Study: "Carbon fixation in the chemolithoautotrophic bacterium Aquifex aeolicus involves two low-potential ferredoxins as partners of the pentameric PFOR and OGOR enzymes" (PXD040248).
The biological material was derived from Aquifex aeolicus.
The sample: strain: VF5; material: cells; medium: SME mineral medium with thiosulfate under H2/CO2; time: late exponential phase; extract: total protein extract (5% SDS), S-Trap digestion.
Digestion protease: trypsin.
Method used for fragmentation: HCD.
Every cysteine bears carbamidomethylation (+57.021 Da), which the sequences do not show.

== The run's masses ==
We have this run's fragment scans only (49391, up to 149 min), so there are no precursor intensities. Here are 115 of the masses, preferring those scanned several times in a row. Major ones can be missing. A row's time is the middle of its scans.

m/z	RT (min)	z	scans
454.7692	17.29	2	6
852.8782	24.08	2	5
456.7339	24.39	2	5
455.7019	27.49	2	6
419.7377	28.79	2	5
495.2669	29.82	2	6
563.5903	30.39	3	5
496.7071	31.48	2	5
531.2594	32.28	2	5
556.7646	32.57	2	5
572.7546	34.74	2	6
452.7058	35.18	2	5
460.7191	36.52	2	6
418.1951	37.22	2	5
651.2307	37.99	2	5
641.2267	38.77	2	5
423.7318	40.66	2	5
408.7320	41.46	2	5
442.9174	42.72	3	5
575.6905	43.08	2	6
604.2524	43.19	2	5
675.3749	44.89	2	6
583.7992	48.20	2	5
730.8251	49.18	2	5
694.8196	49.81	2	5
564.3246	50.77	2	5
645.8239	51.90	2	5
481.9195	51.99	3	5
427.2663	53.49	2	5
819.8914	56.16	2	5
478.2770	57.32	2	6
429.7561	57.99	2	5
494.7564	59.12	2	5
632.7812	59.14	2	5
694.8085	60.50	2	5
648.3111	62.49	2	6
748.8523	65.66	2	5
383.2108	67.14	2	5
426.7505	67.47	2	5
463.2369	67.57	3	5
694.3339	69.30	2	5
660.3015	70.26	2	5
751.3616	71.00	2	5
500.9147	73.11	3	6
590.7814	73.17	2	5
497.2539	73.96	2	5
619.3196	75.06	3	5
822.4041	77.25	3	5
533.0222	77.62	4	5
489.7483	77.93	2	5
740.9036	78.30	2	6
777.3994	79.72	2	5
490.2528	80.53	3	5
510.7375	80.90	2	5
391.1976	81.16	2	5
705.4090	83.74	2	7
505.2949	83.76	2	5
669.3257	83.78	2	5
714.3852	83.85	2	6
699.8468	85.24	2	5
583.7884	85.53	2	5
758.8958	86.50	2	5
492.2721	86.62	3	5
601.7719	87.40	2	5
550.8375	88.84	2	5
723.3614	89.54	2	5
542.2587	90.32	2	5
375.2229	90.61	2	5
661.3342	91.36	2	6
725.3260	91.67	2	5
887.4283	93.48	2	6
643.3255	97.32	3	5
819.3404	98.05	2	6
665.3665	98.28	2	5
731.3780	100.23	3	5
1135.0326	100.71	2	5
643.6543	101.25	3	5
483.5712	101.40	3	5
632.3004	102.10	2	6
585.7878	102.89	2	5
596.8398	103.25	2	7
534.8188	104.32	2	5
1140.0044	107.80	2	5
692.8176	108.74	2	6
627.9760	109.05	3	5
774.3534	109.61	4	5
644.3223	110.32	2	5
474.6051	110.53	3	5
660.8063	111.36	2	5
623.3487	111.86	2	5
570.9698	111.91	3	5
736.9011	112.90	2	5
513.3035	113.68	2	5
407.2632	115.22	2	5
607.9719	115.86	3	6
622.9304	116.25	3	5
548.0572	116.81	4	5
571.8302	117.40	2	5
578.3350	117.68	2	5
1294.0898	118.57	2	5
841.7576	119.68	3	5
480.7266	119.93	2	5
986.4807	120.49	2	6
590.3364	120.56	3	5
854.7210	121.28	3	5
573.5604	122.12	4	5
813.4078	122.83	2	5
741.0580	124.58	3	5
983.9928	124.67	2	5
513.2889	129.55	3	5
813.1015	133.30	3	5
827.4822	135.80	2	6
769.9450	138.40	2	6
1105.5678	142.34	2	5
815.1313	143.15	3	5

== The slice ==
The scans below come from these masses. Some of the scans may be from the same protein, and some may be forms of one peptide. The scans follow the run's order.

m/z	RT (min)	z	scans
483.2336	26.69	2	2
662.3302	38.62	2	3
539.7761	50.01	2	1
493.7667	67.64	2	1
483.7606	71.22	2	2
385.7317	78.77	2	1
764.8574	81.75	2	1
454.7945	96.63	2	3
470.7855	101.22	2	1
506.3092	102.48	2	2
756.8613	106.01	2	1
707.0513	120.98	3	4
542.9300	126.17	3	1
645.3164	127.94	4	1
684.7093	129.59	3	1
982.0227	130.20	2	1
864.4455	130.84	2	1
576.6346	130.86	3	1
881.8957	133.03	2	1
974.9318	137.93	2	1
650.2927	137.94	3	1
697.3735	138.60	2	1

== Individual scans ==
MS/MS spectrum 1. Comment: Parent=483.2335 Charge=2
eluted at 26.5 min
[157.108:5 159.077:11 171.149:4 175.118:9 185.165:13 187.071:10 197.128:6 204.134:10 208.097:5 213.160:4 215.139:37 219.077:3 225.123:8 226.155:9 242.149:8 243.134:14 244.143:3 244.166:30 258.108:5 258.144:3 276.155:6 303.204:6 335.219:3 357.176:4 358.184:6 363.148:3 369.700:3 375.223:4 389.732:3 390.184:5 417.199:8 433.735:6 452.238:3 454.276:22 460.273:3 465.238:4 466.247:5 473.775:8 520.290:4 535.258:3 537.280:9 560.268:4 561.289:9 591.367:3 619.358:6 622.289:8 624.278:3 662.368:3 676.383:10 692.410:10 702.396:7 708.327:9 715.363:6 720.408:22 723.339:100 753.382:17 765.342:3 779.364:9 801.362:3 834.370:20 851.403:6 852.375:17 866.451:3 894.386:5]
Candidate: LETSCVEK
Assignment confidence: confident
Alternative assignments: none
Protein: tRNA (guanine(26)-N(2)/guanine(27)-N(2))-dimethyltransferase (trm1, O67010)
Identified fragments: 215.139 -> a2; 225.123 -> b2-H2O; 243.134 -> b2; 258.144 -> y2-H2O; 276.155 -> y2; 375.223 -> y3; 535.258 -> y4; 622.289 -> y5; 723.339 -> y6; 834.370 -> y7-H2O; 852.375 -> y7

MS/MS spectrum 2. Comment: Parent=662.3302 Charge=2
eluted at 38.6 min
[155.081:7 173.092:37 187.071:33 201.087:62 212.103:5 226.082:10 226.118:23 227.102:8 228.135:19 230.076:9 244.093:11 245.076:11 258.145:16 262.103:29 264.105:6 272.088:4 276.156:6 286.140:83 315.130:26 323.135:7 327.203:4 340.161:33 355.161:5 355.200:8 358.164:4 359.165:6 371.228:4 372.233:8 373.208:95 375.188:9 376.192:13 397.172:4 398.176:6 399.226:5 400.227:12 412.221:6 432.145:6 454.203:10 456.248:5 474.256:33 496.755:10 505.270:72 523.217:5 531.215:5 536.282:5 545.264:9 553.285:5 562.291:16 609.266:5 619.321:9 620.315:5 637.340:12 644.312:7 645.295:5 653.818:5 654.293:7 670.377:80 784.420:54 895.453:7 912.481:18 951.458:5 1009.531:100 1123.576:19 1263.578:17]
Candidate: unassigned

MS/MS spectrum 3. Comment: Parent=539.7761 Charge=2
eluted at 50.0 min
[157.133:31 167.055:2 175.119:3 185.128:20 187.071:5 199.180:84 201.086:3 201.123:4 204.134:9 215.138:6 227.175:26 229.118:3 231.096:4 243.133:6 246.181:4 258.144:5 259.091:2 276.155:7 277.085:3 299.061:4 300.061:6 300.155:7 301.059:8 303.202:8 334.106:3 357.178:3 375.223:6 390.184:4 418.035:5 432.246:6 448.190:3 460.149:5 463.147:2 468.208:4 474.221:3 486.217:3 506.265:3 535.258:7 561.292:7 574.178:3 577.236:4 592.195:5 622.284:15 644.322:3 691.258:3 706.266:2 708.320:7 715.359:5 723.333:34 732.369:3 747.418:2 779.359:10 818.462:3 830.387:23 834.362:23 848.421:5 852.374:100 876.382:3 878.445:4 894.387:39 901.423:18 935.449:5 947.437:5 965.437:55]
Relative to scan 1, this peptide measures about 113.09 Da heavier. Shared peaks include scan 1's y2, y3, y4, y5, y6 and y7.
Candidate: LLETSCVEK
Assignment confidence: confident
Alternative assignments: none
Protein: tRNA (guanine(26)-N(2)/guanine(27)-N(2))-dimethyltransferase (trm1, O67010)
Identified fragments: 199.180 -> a2; 201.123 -> internal VE-CO; 215.138 -> internal LE-CO; 227.175 -> b2; 229.118 -> internal VE; 231.096 -> internal ET; 243.133 -> internal LE; 258.144 -> y2-H2O; 276.155 -> y2; 375.223 -> y3; 535.258 -> y4; 622.284 -> y5; 723.333 -> y6; 834.362 -> y7-H2O; 852.374 -> y7

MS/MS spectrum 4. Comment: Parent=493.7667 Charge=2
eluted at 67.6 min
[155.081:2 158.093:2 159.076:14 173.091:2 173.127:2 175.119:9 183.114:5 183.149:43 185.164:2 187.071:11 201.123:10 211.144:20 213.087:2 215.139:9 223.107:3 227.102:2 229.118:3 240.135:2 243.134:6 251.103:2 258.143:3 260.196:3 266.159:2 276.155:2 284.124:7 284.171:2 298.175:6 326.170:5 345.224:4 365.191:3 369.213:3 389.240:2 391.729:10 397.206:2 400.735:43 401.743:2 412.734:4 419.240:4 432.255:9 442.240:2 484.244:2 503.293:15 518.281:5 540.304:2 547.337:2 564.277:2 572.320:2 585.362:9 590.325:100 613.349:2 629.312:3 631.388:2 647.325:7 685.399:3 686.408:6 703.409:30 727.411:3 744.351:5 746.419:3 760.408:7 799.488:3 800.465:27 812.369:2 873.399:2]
Candidate: ADPLSASGIR
Assignment confidence: confident
Alternative assignments: none
Protein: tRNA (guanine(26)-N(2)/guanine(27)-N(2))-dimethyltransferase (trm1, O67010)
Identified fragments: 158.093 -> y1-NH3; 159.076 -> a2; 173.127 -> internal LS-CO; 175.119 -> y1; 183.114 -> internal LS-H2O; 183.149 -> internal PL-CO; 187.071 -> b2; 201.123 -> internal LS; 211.144 -> internal PL; 213.087 -> internal DP; 240.135 -> internal SGI-H2O; 258.143 -> internal SGI; 284.124 -> b3; 298.175 -> internal PLS; 326.170 -> internal DPL; 345.224 -> y3; 369.213 -> a4; 391.729 -> y8-H2O 2+; 397.206 -> b4; 400.735 -> y8 2+; 432.255 -> y4; 484.244 -> b5; 503.293 -> y5; 572.320 -> y6-H2O; 590.325 -> y6; 685.399 -> y7-H2O; 703.409 -> y7; 800.465 -> y8

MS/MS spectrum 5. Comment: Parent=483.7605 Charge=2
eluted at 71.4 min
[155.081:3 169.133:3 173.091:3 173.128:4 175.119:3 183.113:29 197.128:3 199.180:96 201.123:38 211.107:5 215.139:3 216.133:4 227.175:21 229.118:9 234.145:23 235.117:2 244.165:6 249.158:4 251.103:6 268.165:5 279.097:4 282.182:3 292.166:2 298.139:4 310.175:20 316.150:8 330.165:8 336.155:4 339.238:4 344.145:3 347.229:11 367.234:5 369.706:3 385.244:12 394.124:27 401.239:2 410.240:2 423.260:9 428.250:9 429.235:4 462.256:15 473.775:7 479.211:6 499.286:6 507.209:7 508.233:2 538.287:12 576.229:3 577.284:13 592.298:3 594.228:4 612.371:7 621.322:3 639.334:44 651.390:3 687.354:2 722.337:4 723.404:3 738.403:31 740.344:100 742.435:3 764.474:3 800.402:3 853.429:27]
Candidate: EVVTDLYK
Assignment confidence: confident
Alternative assignments: none
Protein: tRNA (guanine(26)-N(2)/guanine(27)-N(2))-dimethyltransferase (trm1, O67010)
Identified fragments: 201.123 -> a2; 211.107 -> b2-H2O; 229.118 -> b2; 292.166 -> y2-H2O; 298.139 -> internal VTD-H2O; 310.175 -> y2; 316.150 -> internal VTD; 330.165 -> internal TDL; 369.706 -> y6 2+; 401.239 -> a4; 423.260 -> y3; 429.235 -> b4; 538.287 -> y4; 621.322 -> y5-H2O; 639.334 -> y5; 738.403 -> y6

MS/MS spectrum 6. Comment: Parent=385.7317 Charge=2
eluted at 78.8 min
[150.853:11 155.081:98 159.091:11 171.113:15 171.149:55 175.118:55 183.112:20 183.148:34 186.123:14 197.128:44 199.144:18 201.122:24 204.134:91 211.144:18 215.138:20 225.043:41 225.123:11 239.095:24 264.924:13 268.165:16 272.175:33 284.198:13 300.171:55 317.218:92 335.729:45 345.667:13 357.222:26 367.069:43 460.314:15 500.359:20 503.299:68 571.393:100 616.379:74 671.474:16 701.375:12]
Candidate: GPLWIGK
Assignment confidence: confident
Alternative assignments: none
Protein: tRNA (guanine(26)-N(2)/guanine(27)-N(2))-dimethyltransferase (trm1, O67010)
Identified fragments: 155.081 -> b2; 159.091 -> W immonium; 186.123 -> y2-H2O; 204.134 -> y2; 268.165 -> b3; 317.218 -> y3; 357.222 -> y6 2+; 503.299 -> y4; 616.379 -> y5

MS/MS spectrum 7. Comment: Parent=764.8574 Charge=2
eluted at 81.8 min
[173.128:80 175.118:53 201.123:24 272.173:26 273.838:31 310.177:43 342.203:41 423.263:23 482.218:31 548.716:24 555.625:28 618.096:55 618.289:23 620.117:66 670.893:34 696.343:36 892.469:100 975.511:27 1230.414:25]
Candidate: TVSSDM(+15.99)PVFYNPR
Assignment confidence: probable
Alternative assignments: none
Protein: tRNA (guanine(26)-N(2)/guanine(27)-N(2))-dimethyltransferase (trm1, O67010)
Identified fragments: 173.128 -> a2; 175.118 -> y1; 201.123 -> b2; 272.173 -> y2; 696.343 -> y5; 892.469 -> y7

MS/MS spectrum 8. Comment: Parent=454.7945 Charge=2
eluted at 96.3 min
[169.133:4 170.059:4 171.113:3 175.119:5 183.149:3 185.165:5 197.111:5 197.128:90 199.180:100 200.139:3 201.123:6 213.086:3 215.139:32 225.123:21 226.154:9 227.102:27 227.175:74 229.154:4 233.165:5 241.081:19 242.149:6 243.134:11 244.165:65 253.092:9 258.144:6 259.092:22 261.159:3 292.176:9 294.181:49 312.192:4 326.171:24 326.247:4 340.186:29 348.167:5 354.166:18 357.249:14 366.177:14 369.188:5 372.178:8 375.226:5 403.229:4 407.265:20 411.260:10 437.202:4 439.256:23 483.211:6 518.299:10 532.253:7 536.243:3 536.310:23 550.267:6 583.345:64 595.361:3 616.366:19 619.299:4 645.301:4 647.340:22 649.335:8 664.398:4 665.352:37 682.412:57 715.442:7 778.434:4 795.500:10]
Candidate: IIVPEIPK
Assignment confidence: probable
Alternative assignments: none
Protein: tRNA (guanine(26)-N(2)/guanine(27)-N(2))-dimethyltransferase (trm1, O67010)
Identified fragments: 199.180 -> a2; 226.154 -> y2-H2O; 227.175 -> b2; 244.165 -> y2; 292.176 -> y5 2+; 326.171 -> internal VPE; 326.247 -> b3; 340.186 -> internal PEI; 357.249 -> y3; 439.256 -> internal IVPE; 583.345 -> y5; 664.398 -> y6-H2O; 682.412 -> y6; 795.500 -> y7
Likely interfering peptide: ELEELFK (2+), giving 243.134 -> b2; 294.181 -> y2; 372.178 -> b3; 407.265 -> y3; 536.310 -> y4; 665.352 -> y5; 778.434 -> y6

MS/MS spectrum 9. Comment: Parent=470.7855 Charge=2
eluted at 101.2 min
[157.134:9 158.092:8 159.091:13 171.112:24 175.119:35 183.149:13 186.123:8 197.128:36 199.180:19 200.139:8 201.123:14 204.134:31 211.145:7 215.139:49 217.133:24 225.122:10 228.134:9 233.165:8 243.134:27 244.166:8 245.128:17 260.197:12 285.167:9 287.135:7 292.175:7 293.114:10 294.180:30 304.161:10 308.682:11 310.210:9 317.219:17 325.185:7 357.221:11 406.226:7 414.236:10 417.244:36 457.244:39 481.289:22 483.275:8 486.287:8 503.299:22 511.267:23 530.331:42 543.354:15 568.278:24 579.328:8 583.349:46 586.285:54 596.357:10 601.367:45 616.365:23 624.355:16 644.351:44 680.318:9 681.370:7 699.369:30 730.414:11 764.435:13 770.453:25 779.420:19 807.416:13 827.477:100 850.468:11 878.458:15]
Relative to scan 6, this peptide measures about 170.11 Da heavier. The peaks in common include scan 6's y2, y3, y4 and y6 2+. Moved by the same mass: that scan's b2 to 325.185 (b4 here).
Candidate: IGGPLWIGK
Assignment confidence: confident
Alternative assignments: none
Protein: tRNA (guanine(26)-N(2)/guanine(27)-N(2))-dimethyltransferase (trm1, O67010)
Identified fragments: 159.091 -> W immonium; 171.112 -> b2; 186.123 -> y2-H2O; 200.139 -> a3; 204.134 -> y2; 228.134 -> b3; 317.219 -> y3; 325.185 -> b4; 357.221 -> y6 2+; 414.236 -> y8 2+; 503.299 -> y4; 596.357 -> a6; 624.355 -> b6; 770.453 -> y7; 827.477 -> y8

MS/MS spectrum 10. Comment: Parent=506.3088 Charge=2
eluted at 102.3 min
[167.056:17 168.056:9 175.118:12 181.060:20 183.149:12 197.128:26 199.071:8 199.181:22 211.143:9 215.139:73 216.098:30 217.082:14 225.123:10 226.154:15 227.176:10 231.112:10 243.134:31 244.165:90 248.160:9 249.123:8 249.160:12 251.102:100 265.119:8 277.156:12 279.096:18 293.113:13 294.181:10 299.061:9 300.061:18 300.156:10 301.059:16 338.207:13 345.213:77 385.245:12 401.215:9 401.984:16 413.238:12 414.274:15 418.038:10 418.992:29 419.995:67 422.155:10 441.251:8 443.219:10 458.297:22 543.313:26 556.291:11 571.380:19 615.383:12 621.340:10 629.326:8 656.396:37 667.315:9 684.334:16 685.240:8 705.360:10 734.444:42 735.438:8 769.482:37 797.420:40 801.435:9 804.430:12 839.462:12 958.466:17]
Candidate: EIILEGIPK
Assignment confidence: confident
Alternative assignments: none
Protein: Selenocysteine-specific elongation factor (selB, O67141)
Identified fragments: 215.139 -> a2; 225.123 -> b2-H2O; 226.154 -> y2-H2O; 243.134 -> b2; 244.165 -> y2; 300.156 -> internal LEG; 338.207 -> b3-H2O; 385.245 -> y7 2+; 413.238 -> internal ILEG; 414.274 -> y4; 543.313 -> y5; 656.396 -> y6; 769.482 -> y7
Likely interfering peptide: DYYLLPTK (2+), giving 248.160 -> y2; 279.096 -> b2; 345.213 -> y3; 458.297 -> y4; 571.380 -> y5; 734.444 -> y6

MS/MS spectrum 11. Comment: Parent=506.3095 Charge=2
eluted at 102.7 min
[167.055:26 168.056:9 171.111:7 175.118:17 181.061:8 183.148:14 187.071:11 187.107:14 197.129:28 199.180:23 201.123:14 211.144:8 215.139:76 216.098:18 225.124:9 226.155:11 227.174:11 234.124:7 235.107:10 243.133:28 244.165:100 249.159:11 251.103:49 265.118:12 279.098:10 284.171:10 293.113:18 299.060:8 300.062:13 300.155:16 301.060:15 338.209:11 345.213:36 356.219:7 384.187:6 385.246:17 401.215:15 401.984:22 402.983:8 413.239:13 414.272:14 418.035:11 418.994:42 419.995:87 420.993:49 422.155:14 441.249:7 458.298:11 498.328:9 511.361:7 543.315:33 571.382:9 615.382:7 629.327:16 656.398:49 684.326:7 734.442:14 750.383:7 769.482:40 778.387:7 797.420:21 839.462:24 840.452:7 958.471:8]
Same precursor as scan 10 and at about the same time. Shared peaks include scan 10's b2, y2, y4, y5, y6, y7 and y7 2+.
Candidate: EIILEGIPK
Assignment confidence: confident
Alternative assignments: none
Protein: Selenocysteine-specific elongation factor (selB, O67141)
Identified fragments: 215.139 -> a2; 225.124 -> b2-H2O; 226.155 -> y2-H2O; 243.133 -> b2; 244.165 -> y2; 300.155 -> internal LEG; 338.209 -> b3-H2O; 356.219 -> b3; 385.246 -> y7 2+; 413.239 -> internal ILEG; 414.272 -> y4; 543.315 -> y5; 656.398 -> y6; 769.482 -> y7

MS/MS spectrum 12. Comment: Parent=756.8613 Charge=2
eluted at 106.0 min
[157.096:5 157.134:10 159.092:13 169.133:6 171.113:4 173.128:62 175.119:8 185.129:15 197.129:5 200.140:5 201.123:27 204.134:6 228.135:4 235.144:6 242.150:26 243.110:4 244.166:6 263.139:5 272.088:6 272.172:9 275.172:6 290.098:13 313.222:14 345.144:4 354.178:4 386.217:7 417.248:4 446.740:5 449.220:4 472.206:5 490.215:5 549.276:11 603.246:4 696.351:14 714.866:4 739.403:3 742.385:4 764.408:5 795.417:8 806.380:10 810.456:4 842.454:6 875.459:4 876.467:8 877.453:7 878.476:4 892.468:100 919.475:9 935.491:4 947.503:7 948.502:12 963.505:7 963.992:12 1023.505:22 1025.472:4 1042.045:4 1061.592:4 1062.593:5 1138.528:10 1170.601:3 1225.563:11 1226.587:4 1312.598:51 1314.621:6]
Relative to scan 7, the neutral mass is about 15.99 Da lighter. Recurring here: scan 7's b2, y1, y2, y5 and y7.
Candidate: TVSSDMPVFYNPR
Assignment confidence: confident
Alternative assignments: none
Protein: tRNA (guanine(26)-N(2)/guanine(27)-N(2))-dimethyltransferase (trm1, O67010)
Identified fragments: 169.133 -> internal PV-CO; 173.128 -> a2; 175.119 -> y1; 197.129 -> internal PV; 201.123 -> b2; 272.088 -> internal SSD-H2O; 272.172 -> y2; 290.098 -> internal SSD; 386.217 -> y3; 446.740 -> y7 2+; 472.206 -> b5-H2O; 490.215 -> b5; 549.276 -> y4; 603.246 -> b6-H2O; 696.351 -> y5; 795.417 -> y6; 892.468 -> y7; 1023.505 -> y8; 1138.528 -> y9; 1225.563 -> y10; 1312.598 -> y11
Likely interfering peptide: IAGVGGQGVVTSAHIIGNAM(+15.99)AAAGK (3+), giving 185.129 -> b2; 204.134 -> y2; 242.150 -> b3; 275.172 -> y3; 417.248 -> y5; 806.380 -> y9

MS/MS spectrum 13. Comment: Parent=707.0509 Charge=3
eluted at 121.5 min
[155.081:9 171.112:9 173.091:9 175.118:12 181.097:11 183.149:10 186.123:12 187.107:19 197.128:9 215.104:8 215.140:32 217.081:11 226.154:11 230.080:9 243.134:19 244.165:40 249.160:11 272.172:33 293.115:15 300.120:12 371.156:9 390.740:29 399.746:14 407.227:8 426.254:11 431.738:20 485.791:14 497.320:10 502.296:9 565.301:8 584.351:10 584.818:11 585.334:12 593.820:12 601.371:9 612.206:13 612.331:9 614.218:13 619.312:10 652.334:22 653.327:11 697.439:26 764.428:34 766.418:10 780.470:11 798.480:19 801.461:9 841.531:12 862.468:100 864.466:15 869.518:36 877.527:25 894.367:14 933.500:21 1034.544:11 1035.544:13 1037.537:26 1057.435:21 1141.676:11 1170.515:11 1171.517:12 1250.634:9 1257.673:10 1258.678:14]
Candidate: RGGILSLTATDTAPLSGTYPK
Assignment confidence: confident
Alternative assignments: none
Protein: tRNA (guanine(26)-N(2)/guanine(27)-N(2))-dimethyltransferase (trm1, O67010)
Identified fragments: 155.081 -> internal TA-H2O; 171.112 -> internal GI; 173.091 -> internal TA; 197.128 -> internal LT-H2O; 215.140 -> internal LT; 217.081 -> internal TD; 226.154 -> y2-H2O; 244.165 -> y2; 249.160 -> b5 2+; 390.740 -> b8-H2O 2+; 399.746 -> b8 2+; 407.227 -> y3; 426.254 -> b9-H2O 2+; 431.738 -> y8 2+; 485.791 -> b10 2+; 497.320 -> b5; 565.301 -> y5; 584.351 -> b6; 584.818 -> b12-H2O 2+; 593.820 -> b12 2+; 619.312 -> internal PLSGTY; 652.334 -> y6; 697.439 -> b7; 780.470 -> b8-H2O; 798.480 -> b8; 841.531 -> a9; 862.468 -> y8; 869.518 -> b9; 933.500 -> y9; 1034.544 -> y10; 1035.544 -> y10 isotope; 1250.634 -> y12; 1257.673 -> b13; 1258.678 -> b13 isotope

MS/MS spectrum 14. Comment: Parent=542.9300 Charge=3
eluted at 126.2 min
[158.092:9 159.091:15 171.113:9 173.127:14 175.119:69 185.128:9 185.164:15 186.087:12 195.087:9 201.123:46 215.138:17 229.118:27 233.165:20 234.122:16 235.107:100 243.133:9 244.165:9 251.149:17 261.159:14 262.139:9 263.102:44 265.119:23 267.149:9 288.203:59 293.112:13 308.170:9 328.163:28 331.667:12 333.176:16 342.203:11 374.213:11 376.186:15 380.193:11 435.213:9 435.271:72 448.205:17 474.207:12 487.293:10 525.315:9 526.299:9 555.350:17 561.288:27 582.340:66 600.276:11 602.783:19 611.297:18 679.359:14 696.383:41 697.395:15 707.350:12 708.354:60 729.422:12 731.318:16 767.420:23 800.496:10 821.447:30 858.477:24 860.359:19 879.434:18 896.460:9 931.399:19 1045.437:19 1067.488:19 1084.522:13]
Candidate: YEIHGMEANFFLR
Assignment confidence: confident
Alternative assignments: none
Protein: tRNA (guanine(26)-N(2)/guanine(27)-N(2))-dimethyltransferase (trm1, O67010)
Identified fragments: 158.092 -> y1-NH3; 175.119 -> y1; 186.087 -> internal AN; 195.087 -> internal HG; 215.138 -> internal EI-CO; 233.165 -> internal FL-CO; 243.133 -> internal EI; 251.149 -> internal IH; 261.159 -> internal FL; 265.119 -> a2; 288.203 -> y2; 293.112 -> b2; 308.170 -> internal IHG; 380.193 -> internal EIH; 435.271 -> y3; 582.340 -> y4; 600.276 -> b5; 602.783 -> y10-NH3 2+; 611.297 -> y10 2+; 679.359 -> y5-NH3; 696.383 -> y5; 731.318 -> b6; 767.420 -> y6; 860.359 -> b7; 879.434 -> y7-NH3; 896.460 -> y7; 931.399 -> b8; 1045.437 -> b9; 1067.488 -> y9-NH3; 1084.522 -> y9

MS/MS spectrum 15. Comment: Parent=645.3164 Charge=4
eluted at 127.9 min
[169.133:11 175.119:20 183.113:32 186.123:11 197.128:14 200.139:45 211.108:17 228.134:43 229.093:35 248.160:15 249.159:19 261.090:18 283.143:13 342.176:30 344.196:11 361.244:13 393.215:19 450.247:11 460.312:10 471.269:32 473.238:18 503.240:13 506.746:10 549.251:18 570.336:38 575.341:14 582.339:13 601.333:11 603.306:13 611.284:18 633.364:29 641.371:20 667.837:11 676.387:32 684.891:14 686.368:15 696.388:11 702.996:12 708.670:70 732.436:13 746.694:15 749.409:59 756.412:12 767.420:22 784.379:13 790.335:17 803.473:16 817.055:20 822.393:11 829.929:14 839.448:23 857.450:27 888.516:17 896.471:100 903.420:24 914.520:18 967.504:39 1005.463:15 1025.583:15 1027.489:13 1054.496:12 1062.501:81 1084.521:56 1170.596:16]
Compared with scan 14, the neutral mass is about 951.47 Da heavier. Recurring here: scan 14's y1, y4, y5, y6 and y9.
Candidate: LNNIPEDRYEIHGMEANFFLR
Assignment confidence: confident
Alternative assignments: none
Protein: tRNA (guanine(26)-N(2)/guanine(27)-N(2))-dimethyltransferase (trm1, O67010)
Identified fragments: 175.119 -> y1; 200.139 -> a2; 211.108 -> b2-NH3; 228.134 -> b2; 229.093 -> internal NN; 261.090 -> internal ME; 342.176 -> b3; 582.339 -> y4; 667.837 -> y11 2+; 696.388 -> y5; 708.670 -> y17 3+; 767.420 -> y6; 784.379 -> y19 3+; 790.335 -> internal PEDRYE; 822.393 -> y20 3+; 1005.463 -> y16-NH3 2+; 1062.501 -> y17 2+; 1084.521 -> y9
Likely interfering peptide: RGTGVVAGGAAKPVFELAGYTDVLTK (4+), giving 248.160 -> y2; 361.244 -> y3; 460.312 -> y4; 471.269 -> b5; 570.336 -> b6; 575.341 -> y5; 641.371 -> b7; 676.387 -> y6; 839.448 -> y7; 896.471 -> y8; 967.504 -> y9; 1025.583 -> b12

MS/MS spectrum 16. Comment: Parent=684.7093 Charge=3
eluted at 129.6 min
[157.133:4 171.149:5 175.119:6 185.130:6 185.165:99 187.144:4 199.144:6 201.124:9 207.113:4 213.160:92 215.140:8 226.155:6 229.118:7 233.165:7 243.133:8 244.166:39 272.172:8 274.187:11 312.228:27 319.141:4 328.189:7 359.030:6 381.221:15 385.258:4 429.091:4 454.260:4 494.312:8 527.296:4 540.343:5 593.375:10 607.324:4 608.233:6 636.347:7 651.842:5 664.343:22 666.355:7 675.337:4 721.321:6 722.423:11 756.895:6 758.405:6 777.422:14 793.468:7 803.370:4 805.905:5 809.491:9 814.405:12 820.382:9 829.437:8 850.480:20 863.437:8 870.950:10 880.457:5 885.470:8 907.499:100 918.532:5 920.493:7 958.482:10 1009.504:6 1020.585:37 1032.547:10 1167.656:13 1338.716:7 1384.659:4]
Candidate: LVVLDSSGNFLGGAEVLHPK
Assignment confidence: confident
Alternative assignments: none
Protein: Selenocysteine-specific elongation factor (selB, O67141)
Identified fragments: 171.149 -> internal VV-CO; 185.165 -> a2; 199.144 -> internal VV; 201.124 -> internal LD-CO; 213.160 -> b2; 226.155 -> y2-H2O; 229.118 -> internal LD; 244.166 -> y2; 312.228 -> b3; 319.141 -> internal GNF; 328.189 -> internal VLD; 381.221 -> y3; 454.260 -> y9 2+; 494.312 -> y4; 540.343 -> b5; 593.375 -> y5; 722.423 -> y6; 756.895 -> y15 2+; 805.905 -> y16-NH3 2+; 814.405 -> y16 2+; 850.480 -> y8; 870.950 -> y17 2+; 885.470 -> b9; 907.499 -> y9; 920.493 -> y18 2+; 1020.585 -> y10; 1032.547 -> b10; 1167.656 -> y11; 1338.716 -> y13

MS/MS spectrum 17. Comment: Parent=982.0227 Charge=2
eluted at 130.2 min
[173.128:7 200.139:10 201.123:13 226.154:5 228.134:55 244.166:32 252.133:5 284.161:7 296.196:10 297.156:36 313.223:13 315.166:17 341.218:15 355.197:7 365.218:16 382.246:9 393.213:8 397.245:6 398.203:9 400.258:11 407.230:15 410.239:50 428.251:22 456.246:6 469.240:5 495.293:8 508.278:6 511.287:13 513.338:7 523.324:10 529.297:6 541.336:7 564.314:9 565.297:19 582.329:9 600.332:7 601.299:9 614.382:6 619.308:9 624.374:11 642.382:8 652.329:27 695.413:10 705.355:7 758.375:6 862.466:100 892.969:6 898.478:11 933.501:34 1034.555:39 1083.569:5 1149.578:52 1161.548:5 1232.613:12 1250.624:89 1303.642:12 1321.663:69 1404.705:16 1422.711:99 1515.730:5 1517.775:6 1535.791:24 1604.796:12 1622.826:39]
Against scan 13, the neutral mass is about 156.10 Da lighter. Shared peaks include that scan's y2, y3, y5, y6, y8, y9, y10 and y12. Shifted by that mass: that scan's b5 to 341.218 (b4 here), b6 to 428.251 (b5 here), b7 to 541.336 (b6 here), b8 to 642.382 (b7 here).
Candidate: GGILSLTATDTAPLSGTYPK
Assignment confidence: confident
Alternative assignments: none
Protein: tRNA (guanine(26)-N(2)/guanine(27)-N(2))-dimethyltransferase (trm1, O67010)
Identified fragments: 173.128 -> internal LS-CO; 200.139 -> a3; 201.123 -> internal LS; 226.154 -> y2-H2O; 228.134 -> b3; 244.166 -> y2; 313.223 -> a4; 341.218 -> b4; 355.197 -> internal PLSG; 400.258 -> a5; 407.230 -> y3; 410.239 -> b5-H2O; 428.251 -> b5; 456.246 -> internal PLSGT; 508.278 -> y4; 513.338 -> a6; 523.324 -> b6-H2O; 541.336 -> b6; 565.297 -> y5; 619.308 -> internal PLSGTY; 624.374 -> b7-H2O; 642.382 -> b7; 652.329 -> y6; 695.413 -> b8-H2O; 862.466 -> y8; 933.501 -> y9; 1034.555 -> y10; 1083.569 -> b12-H2O; 1149.578 -> y11; 1232.613 -> y12-H2O; 1250.624 -> y12; 1303.642 -> y13-H2O; 1321.663 -> y13; 1404.705 -> y14-H2O; 1422.711 -> y14; 1517.775 -> y15-H2O; 1535.791 -> y15; 1622.826 -> y16

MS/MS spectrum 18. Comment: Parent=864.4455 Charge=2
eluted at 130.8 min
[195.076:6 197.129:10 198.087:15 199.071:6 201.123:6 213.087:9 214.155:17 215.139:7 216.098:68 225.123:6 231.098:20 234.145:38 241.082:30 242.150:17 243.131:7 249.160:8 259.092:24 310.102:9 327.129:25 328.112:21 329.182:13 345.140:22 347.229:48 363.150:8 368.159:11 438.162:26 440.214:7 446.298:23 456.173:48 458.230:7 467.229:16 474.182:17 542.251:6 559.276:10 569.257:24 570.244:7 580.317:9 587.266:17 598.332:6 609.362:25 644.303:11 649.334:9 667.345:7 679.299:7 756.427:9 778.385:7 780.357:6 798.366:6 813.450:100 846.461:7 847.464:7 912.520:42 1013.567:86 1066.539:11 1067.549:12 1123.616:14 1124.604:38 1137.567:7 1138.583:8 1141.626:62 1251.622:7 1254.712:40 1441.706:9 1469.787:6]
Candidate: EESQLQTVGFYVLSK
Assignment confidence: confident
Alternative assignments: none
Protein: tRNA (guanine(26)-N(2)/guanine(27)-N(2))-dimethyltransferase (trm1, O67010)
Identified fragments: 198.087 -> internal SQ-H2O; 201.123 -> internal TV; 214.155 -> internal QL-CO; 216.098 -> internal SQ; 231.098 -> a2; 234.145 -> y2; 241.082 -> b2-H2O; 242.150 -> internal QL; 259.092 -> b2; 327.129 -> internal ESQ-H2O; 328.112 -> b3-H2O; 329.182 -> internal SQL; 345.140 -> internal ESQ; 347.229 -> y3; 368.159 -> internal GFY; 446.298 -> y4; 456.173 -> b4-H2O; 467.229 -> internal VGFY; 474.182 -> b4; 559.276 -> a5; 569.257 -> b5-H2O; 570.244 -> b5-NH3; 587.266 -> b5; 609.362 -> y5; 756.427 -> y6; 798.366 -> b7-H2O; 813.450 -> y7; 912.520 -> y8; 1013.567 -> y9; 1123.616 -> y10-H2O; 1124.604 -> y10-NH3; 1141.626 -> y10; 1254.712 -> y11; 1469.787 -> y13

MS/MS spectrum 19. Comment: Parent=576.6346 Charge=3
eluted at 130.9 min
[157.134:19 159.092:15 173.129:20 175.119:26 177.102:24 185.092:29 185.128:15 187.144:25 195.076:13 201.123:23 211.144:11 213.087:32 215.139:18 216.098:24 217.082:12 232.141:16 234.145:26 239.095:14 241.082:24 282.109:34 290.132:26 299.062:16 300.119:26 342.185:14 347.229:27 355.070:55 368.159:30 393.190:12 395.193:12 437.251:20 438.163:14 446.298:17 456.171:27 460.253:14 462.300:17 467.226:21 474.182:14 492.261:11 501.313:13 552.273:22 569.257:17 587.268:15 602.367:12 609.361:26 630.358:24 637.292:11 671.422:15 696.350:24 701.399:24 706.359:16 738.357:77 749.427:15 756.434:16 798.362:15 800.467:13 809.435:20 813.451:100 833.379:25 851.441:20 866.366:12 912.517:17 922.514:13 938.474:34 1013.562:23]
The same neutral mass as scan 18, in a different charge state and at about the same time. Recurring here: that scan's y2, y3, y4, y5, y6, y7, y8 and y9.
Candidate: EESQLQTVGFYVLSK
Assignment confidence: confident
Alternative assignments: none
Protein: tRNA (guanine(26)-N(2)/guanine(27)-N(2))-dimethyltransferase (trm1, O67010)
Identified fragments: 215.139 -> y4-NH3 2+; 234.145 -> y2; 241.082 -> b2-H2O; 347.229 -> y3; 368.159 -> internal GFY; 446.298 -> y4; 456.171 -> b4-H2O; 467.226 -> internal VGFY; 474.182 -> b4; 569.257 -> b5-H2O; 587.268 -> b5; 609.361 -> y5; 756.434 -> y6; 798.362 -> b7-H2O; 813.451 -> y7; 912.517 -> y8; 1013.562 -> y9

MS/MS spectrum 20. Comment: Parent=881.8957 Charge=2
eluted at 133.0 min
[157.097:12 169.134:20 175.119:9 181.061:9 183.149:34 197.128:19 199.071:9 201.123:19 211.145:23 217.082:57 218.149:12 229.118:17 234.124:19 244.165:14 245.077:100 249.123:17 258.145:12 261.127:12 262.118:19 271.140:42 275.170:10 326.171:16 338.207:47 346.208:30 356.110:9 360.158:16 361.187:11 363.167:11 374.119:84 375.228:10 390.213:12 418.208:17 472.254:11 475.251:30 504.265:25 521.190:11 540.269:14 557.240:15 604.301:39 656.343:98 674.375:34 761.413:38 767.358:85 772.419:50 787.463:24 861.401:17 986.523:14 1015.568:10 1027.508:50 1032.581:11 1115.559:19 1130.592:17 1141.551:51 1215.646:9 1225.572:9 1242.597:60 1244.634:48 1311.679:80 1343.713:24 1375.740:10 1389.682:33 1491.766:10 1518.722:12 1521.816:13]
Candidate: DEEFTNFLYEEAQK
Assignment confidence: confident
Alternative assignments: none
Protein: tRNA (guanine(26)-N(2)/guanine(27)-N(2))-dimethyltransferase (trm1, O67010)
Identified fragments: 217.082 -> a2; 245.077 -> b2; 258.145 -> y2-NH3; 275.170 -> y2; 346.208 -> y3; 356.110 -> b3-H2O; 363.167 -> internal FTN; 374.119 -> b3; 475.251 -> y4; 521.190 -> b4; 604.301 -> y5; 767.358 -> y6; 1027.508 -> y8; 1141.551 -> y9; 1225.572 -> y10-NH3; 1242.597 -> y10; 1389.682 -> y11; 1518.722 -> y12

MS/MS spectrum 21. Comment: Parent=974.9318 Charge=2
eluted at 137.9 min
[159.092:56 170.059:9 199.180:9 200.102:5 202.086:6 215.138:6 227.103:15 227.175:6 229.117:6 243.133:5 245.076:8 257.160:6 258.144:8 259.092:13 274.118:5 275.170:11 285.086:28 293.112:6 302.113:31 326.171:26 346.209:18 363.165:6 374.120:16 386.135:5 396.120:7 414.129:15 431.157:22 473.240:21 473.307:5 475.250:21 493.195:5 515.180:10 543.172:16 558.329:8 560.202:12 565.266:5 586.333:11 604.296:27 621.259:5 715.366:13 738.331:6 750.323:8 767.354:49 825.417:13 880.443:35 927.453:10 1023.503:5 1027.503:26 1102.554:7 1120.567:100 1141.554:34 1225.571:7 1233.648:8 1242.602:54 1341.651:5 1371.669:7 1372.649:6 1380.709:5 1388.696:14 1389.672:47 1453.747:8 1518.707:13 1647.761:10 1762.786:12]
Against scan 20, the neutral mass is about 186.07 Da heavier. The peaks in common include scan 20's y4, y5, y6, y8, y9, y10, y11 and y12. Moved by the same mass: scan 20's b2 to 431.157 (b3 here), b3 to 560.202 (b4 here).
Candidate: WDEEFTNFLYEEAQK
Assignment confidence: confident
Alternative assignments: none
Protein: tRNA (guanine(26)-N(2)/guanine(27)-N(2))-dimethyltransferase (trm1, O67010)
Identified fragments: 159.092 -> W immonium; 200.102 -> internal AQ; 245.076 -> internal DE; 257.160 -> y2-H2O; 258.144 -> y2-NH3; 259.092 -> internal EE; 274.118 -> a2; 275.170 -> y2; 293.112 -> internal YE; 302.113 -> b2; 346.209 -> y3; 363.165 -> internal FTN; 374.120 -> internal DEE; 431.157 -> b3; 475.250 -> y4; 493.195 -> internal YEEA; 560.202 -> b4; 604.296 -> y5; 750.323 -> y6-NH3; 767.354 -> y6; 880.443 -> y7; 1027.503 -> y8; 1141.554 -> y9; 1225.571 -> y10-NH3; 1242.602 -> y10; 1371.669 -> y11-H2O; 1372.649 -> y11-NH3; 1389.672 -> y11; 1518.707 -> y12; 1647.761 -> y13; 1762.786 -> y14

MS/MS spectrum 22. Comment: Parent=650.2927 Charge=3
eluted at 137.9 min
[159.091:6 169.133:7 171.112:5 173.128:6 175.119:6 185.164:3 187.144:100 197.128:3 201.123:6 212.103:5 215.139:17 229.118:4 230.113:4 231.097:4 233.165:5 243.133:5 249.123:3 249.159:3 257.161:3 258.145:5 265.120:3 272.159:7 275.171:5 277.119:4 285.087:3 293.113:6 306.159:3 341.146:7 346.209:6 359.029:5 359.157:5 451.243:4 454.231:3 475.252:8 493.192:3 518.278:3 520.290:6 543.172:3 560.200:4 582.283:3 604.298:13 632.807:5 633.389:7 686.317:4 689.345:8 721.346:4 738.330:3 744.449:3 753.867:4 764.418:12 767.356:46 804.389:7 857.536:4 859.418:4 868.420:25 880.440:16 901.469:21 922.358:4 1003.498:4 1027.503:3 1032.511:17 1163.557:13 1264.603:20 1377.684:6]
The same neutral mass as scan 21, in a different charge state and at about the same time. The peaks in common include that scan's b4, y2, y3, y4, y5, y6, y7 and y8.
Candidate: WDEEFTNFLYEEAQK
Assignment confidence: confident
Alternative assignments: none
Protein: tRNA (guanine(26)-N(2)/guanine(27)-N(2))-dimethyltransferase (trm1, O67010)
Identified fragments: 159.091 -> W immonium; 257.161 -> y2-H2O; 258.145 -> y2-NH3; 275.171 -> y2; 346.209 -> y3; 475.252 -> y4; 493.192 -> internal YEEA; 560.200 -> b4; 604.298 -> y5; 767.356 -> y6; 880.440 -> y7; 922.358 -> b7; 1027.503 -> y8

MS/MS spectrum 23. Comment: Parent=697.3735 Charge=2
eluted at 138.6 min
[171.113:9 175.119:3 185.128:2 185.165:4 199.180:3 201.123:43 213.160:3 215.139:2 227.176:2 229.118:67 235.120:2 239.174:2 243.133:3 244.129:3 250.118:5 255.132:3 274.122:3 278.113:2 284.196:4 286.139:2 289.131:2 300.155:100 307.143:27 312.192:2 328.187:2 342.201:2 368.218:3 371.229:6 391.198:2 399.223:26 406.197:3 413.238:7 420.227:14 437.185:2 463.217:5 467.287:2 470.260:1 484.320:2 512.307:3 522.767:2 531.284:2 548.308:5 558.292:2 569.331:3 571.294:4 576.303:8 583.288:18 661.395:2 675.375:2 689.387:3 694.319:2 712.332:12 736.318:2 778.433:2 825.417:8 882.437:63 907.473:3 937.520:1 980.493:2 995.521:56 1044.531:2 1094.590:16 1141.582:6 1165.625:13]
Candidate: DLAVLGLEYLCK
Assignment confidence: confident
Alternative assignments: none
Protein: tRNA (guanine(26)-N(2)/guanine(27)-N(2))-dimethyltransferase (trm1, O67010)
Identified fragments: 171.113 -> internal AV; 185.128 -> internal LA; 185.165 -> internal VL-CO; 201.123 -> a2; 213.160 -> internal VL; 215.139 -> internal LE-CO; 229.118 -> b2; 243.133 -> internal LE; 274.122 -> internal LC; 284.196 -> internal LAV; 289.131 -> y2-H2O; 300.155 -> b3; 307.143 -> y2; 371.229 -> a4; 399.223 -> b4; 406.197 -> internal LEY; 413.238 -> internal LGLE; 420.227 -> y3; 437.185 -> internal YLC; 463.217 -> internal GLEY; 512.307 -> b5; 569.331 -> b6; 583.288 -> y4; 694.319 -> y5-H2O; 712.332 -> y5; 825.417 -> y6; 882.437 -> y7; 995.521 -> y8; 1094.590 -> y9; 1165.625 -> y10
Likely interfering peptide: NYLLELGFPHEYMPVLR (3+), giving 175.119 -> y1; 278.113 -> b2; 391.198 -> b3; 484.320 -> y4; 907.473 -> y7; 1044.531 -> y8; 1141.582 -> y9

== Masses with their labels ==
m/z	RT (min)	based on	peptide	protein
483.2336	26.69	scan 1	LETSCVEK	trm1
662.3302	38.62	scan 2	unlabelled	-
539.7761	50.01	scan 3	LLETSCVEK	trm1
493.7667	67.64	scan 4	ADPLSASGIR	trm1
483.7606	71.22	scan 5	EVVTDLYK	trm1
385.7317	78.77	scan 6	GPLWIGK	trm1
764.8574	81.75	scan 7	TVSSDM(+15.99)PVFYNPR	trm1
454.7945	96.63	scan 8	IIVPEIPK	trm1
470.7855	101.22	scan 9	IGGPLWIGK	trm1
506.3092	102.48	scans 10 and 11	EIILEGIPK	selB
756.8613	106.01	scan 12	TVSSDMPVFYNPR	trm1
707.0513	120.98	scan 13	RGGILSLTATDTAPLSGTYPK	trm1
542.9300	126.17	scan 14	YEIHGMEANFFLR	trm1
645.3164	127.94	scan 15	LNNIPEDRYEIHGMEANFFLR	trm1
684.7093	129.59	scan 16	LVVLDSSGNFLGGAEVLHPK	selB
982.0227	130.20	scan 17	GGILSLTATDTAPLSGTYPK	trm1
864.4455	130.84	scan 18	EESQLQTVGFYVLSK	trm1
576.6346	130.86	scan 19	EESQLQTVGFYVLSK	trm1
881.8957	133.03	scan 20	DEEFTNFLYEEAQK	trm1
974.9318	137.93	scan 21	WDEEFTNFLYEEAQK	trm1
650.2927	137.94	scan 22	WDEEFTNFLYEEAQK	trm1
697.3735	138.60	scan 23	DLAVLGLEYLCK	trm1

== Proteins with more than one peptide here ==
- Scans 1, 3, 4, 5, 6, 7, 8, 9, 12, 13, 14, 15, 17, 18, 19, 20, 21, 22 and 23: 16 peptides of tRNA (guanine(26)-N(2)/guanine(27)-N(2))-dimethyltransferase (trm1, O67010). These scans cover residues 11-31, 37-48, 57-66, 71-79, 99-119, 150-170, 254-261, 275-283, 285-299 and 316-330 of its 392 residues.
- Scans 10, 11 and 16: 2 peptides of Selenocysteine-specific elongation factor (selB, O67141). These scans cover residues 323-342 and 494-502 of its 582 residues.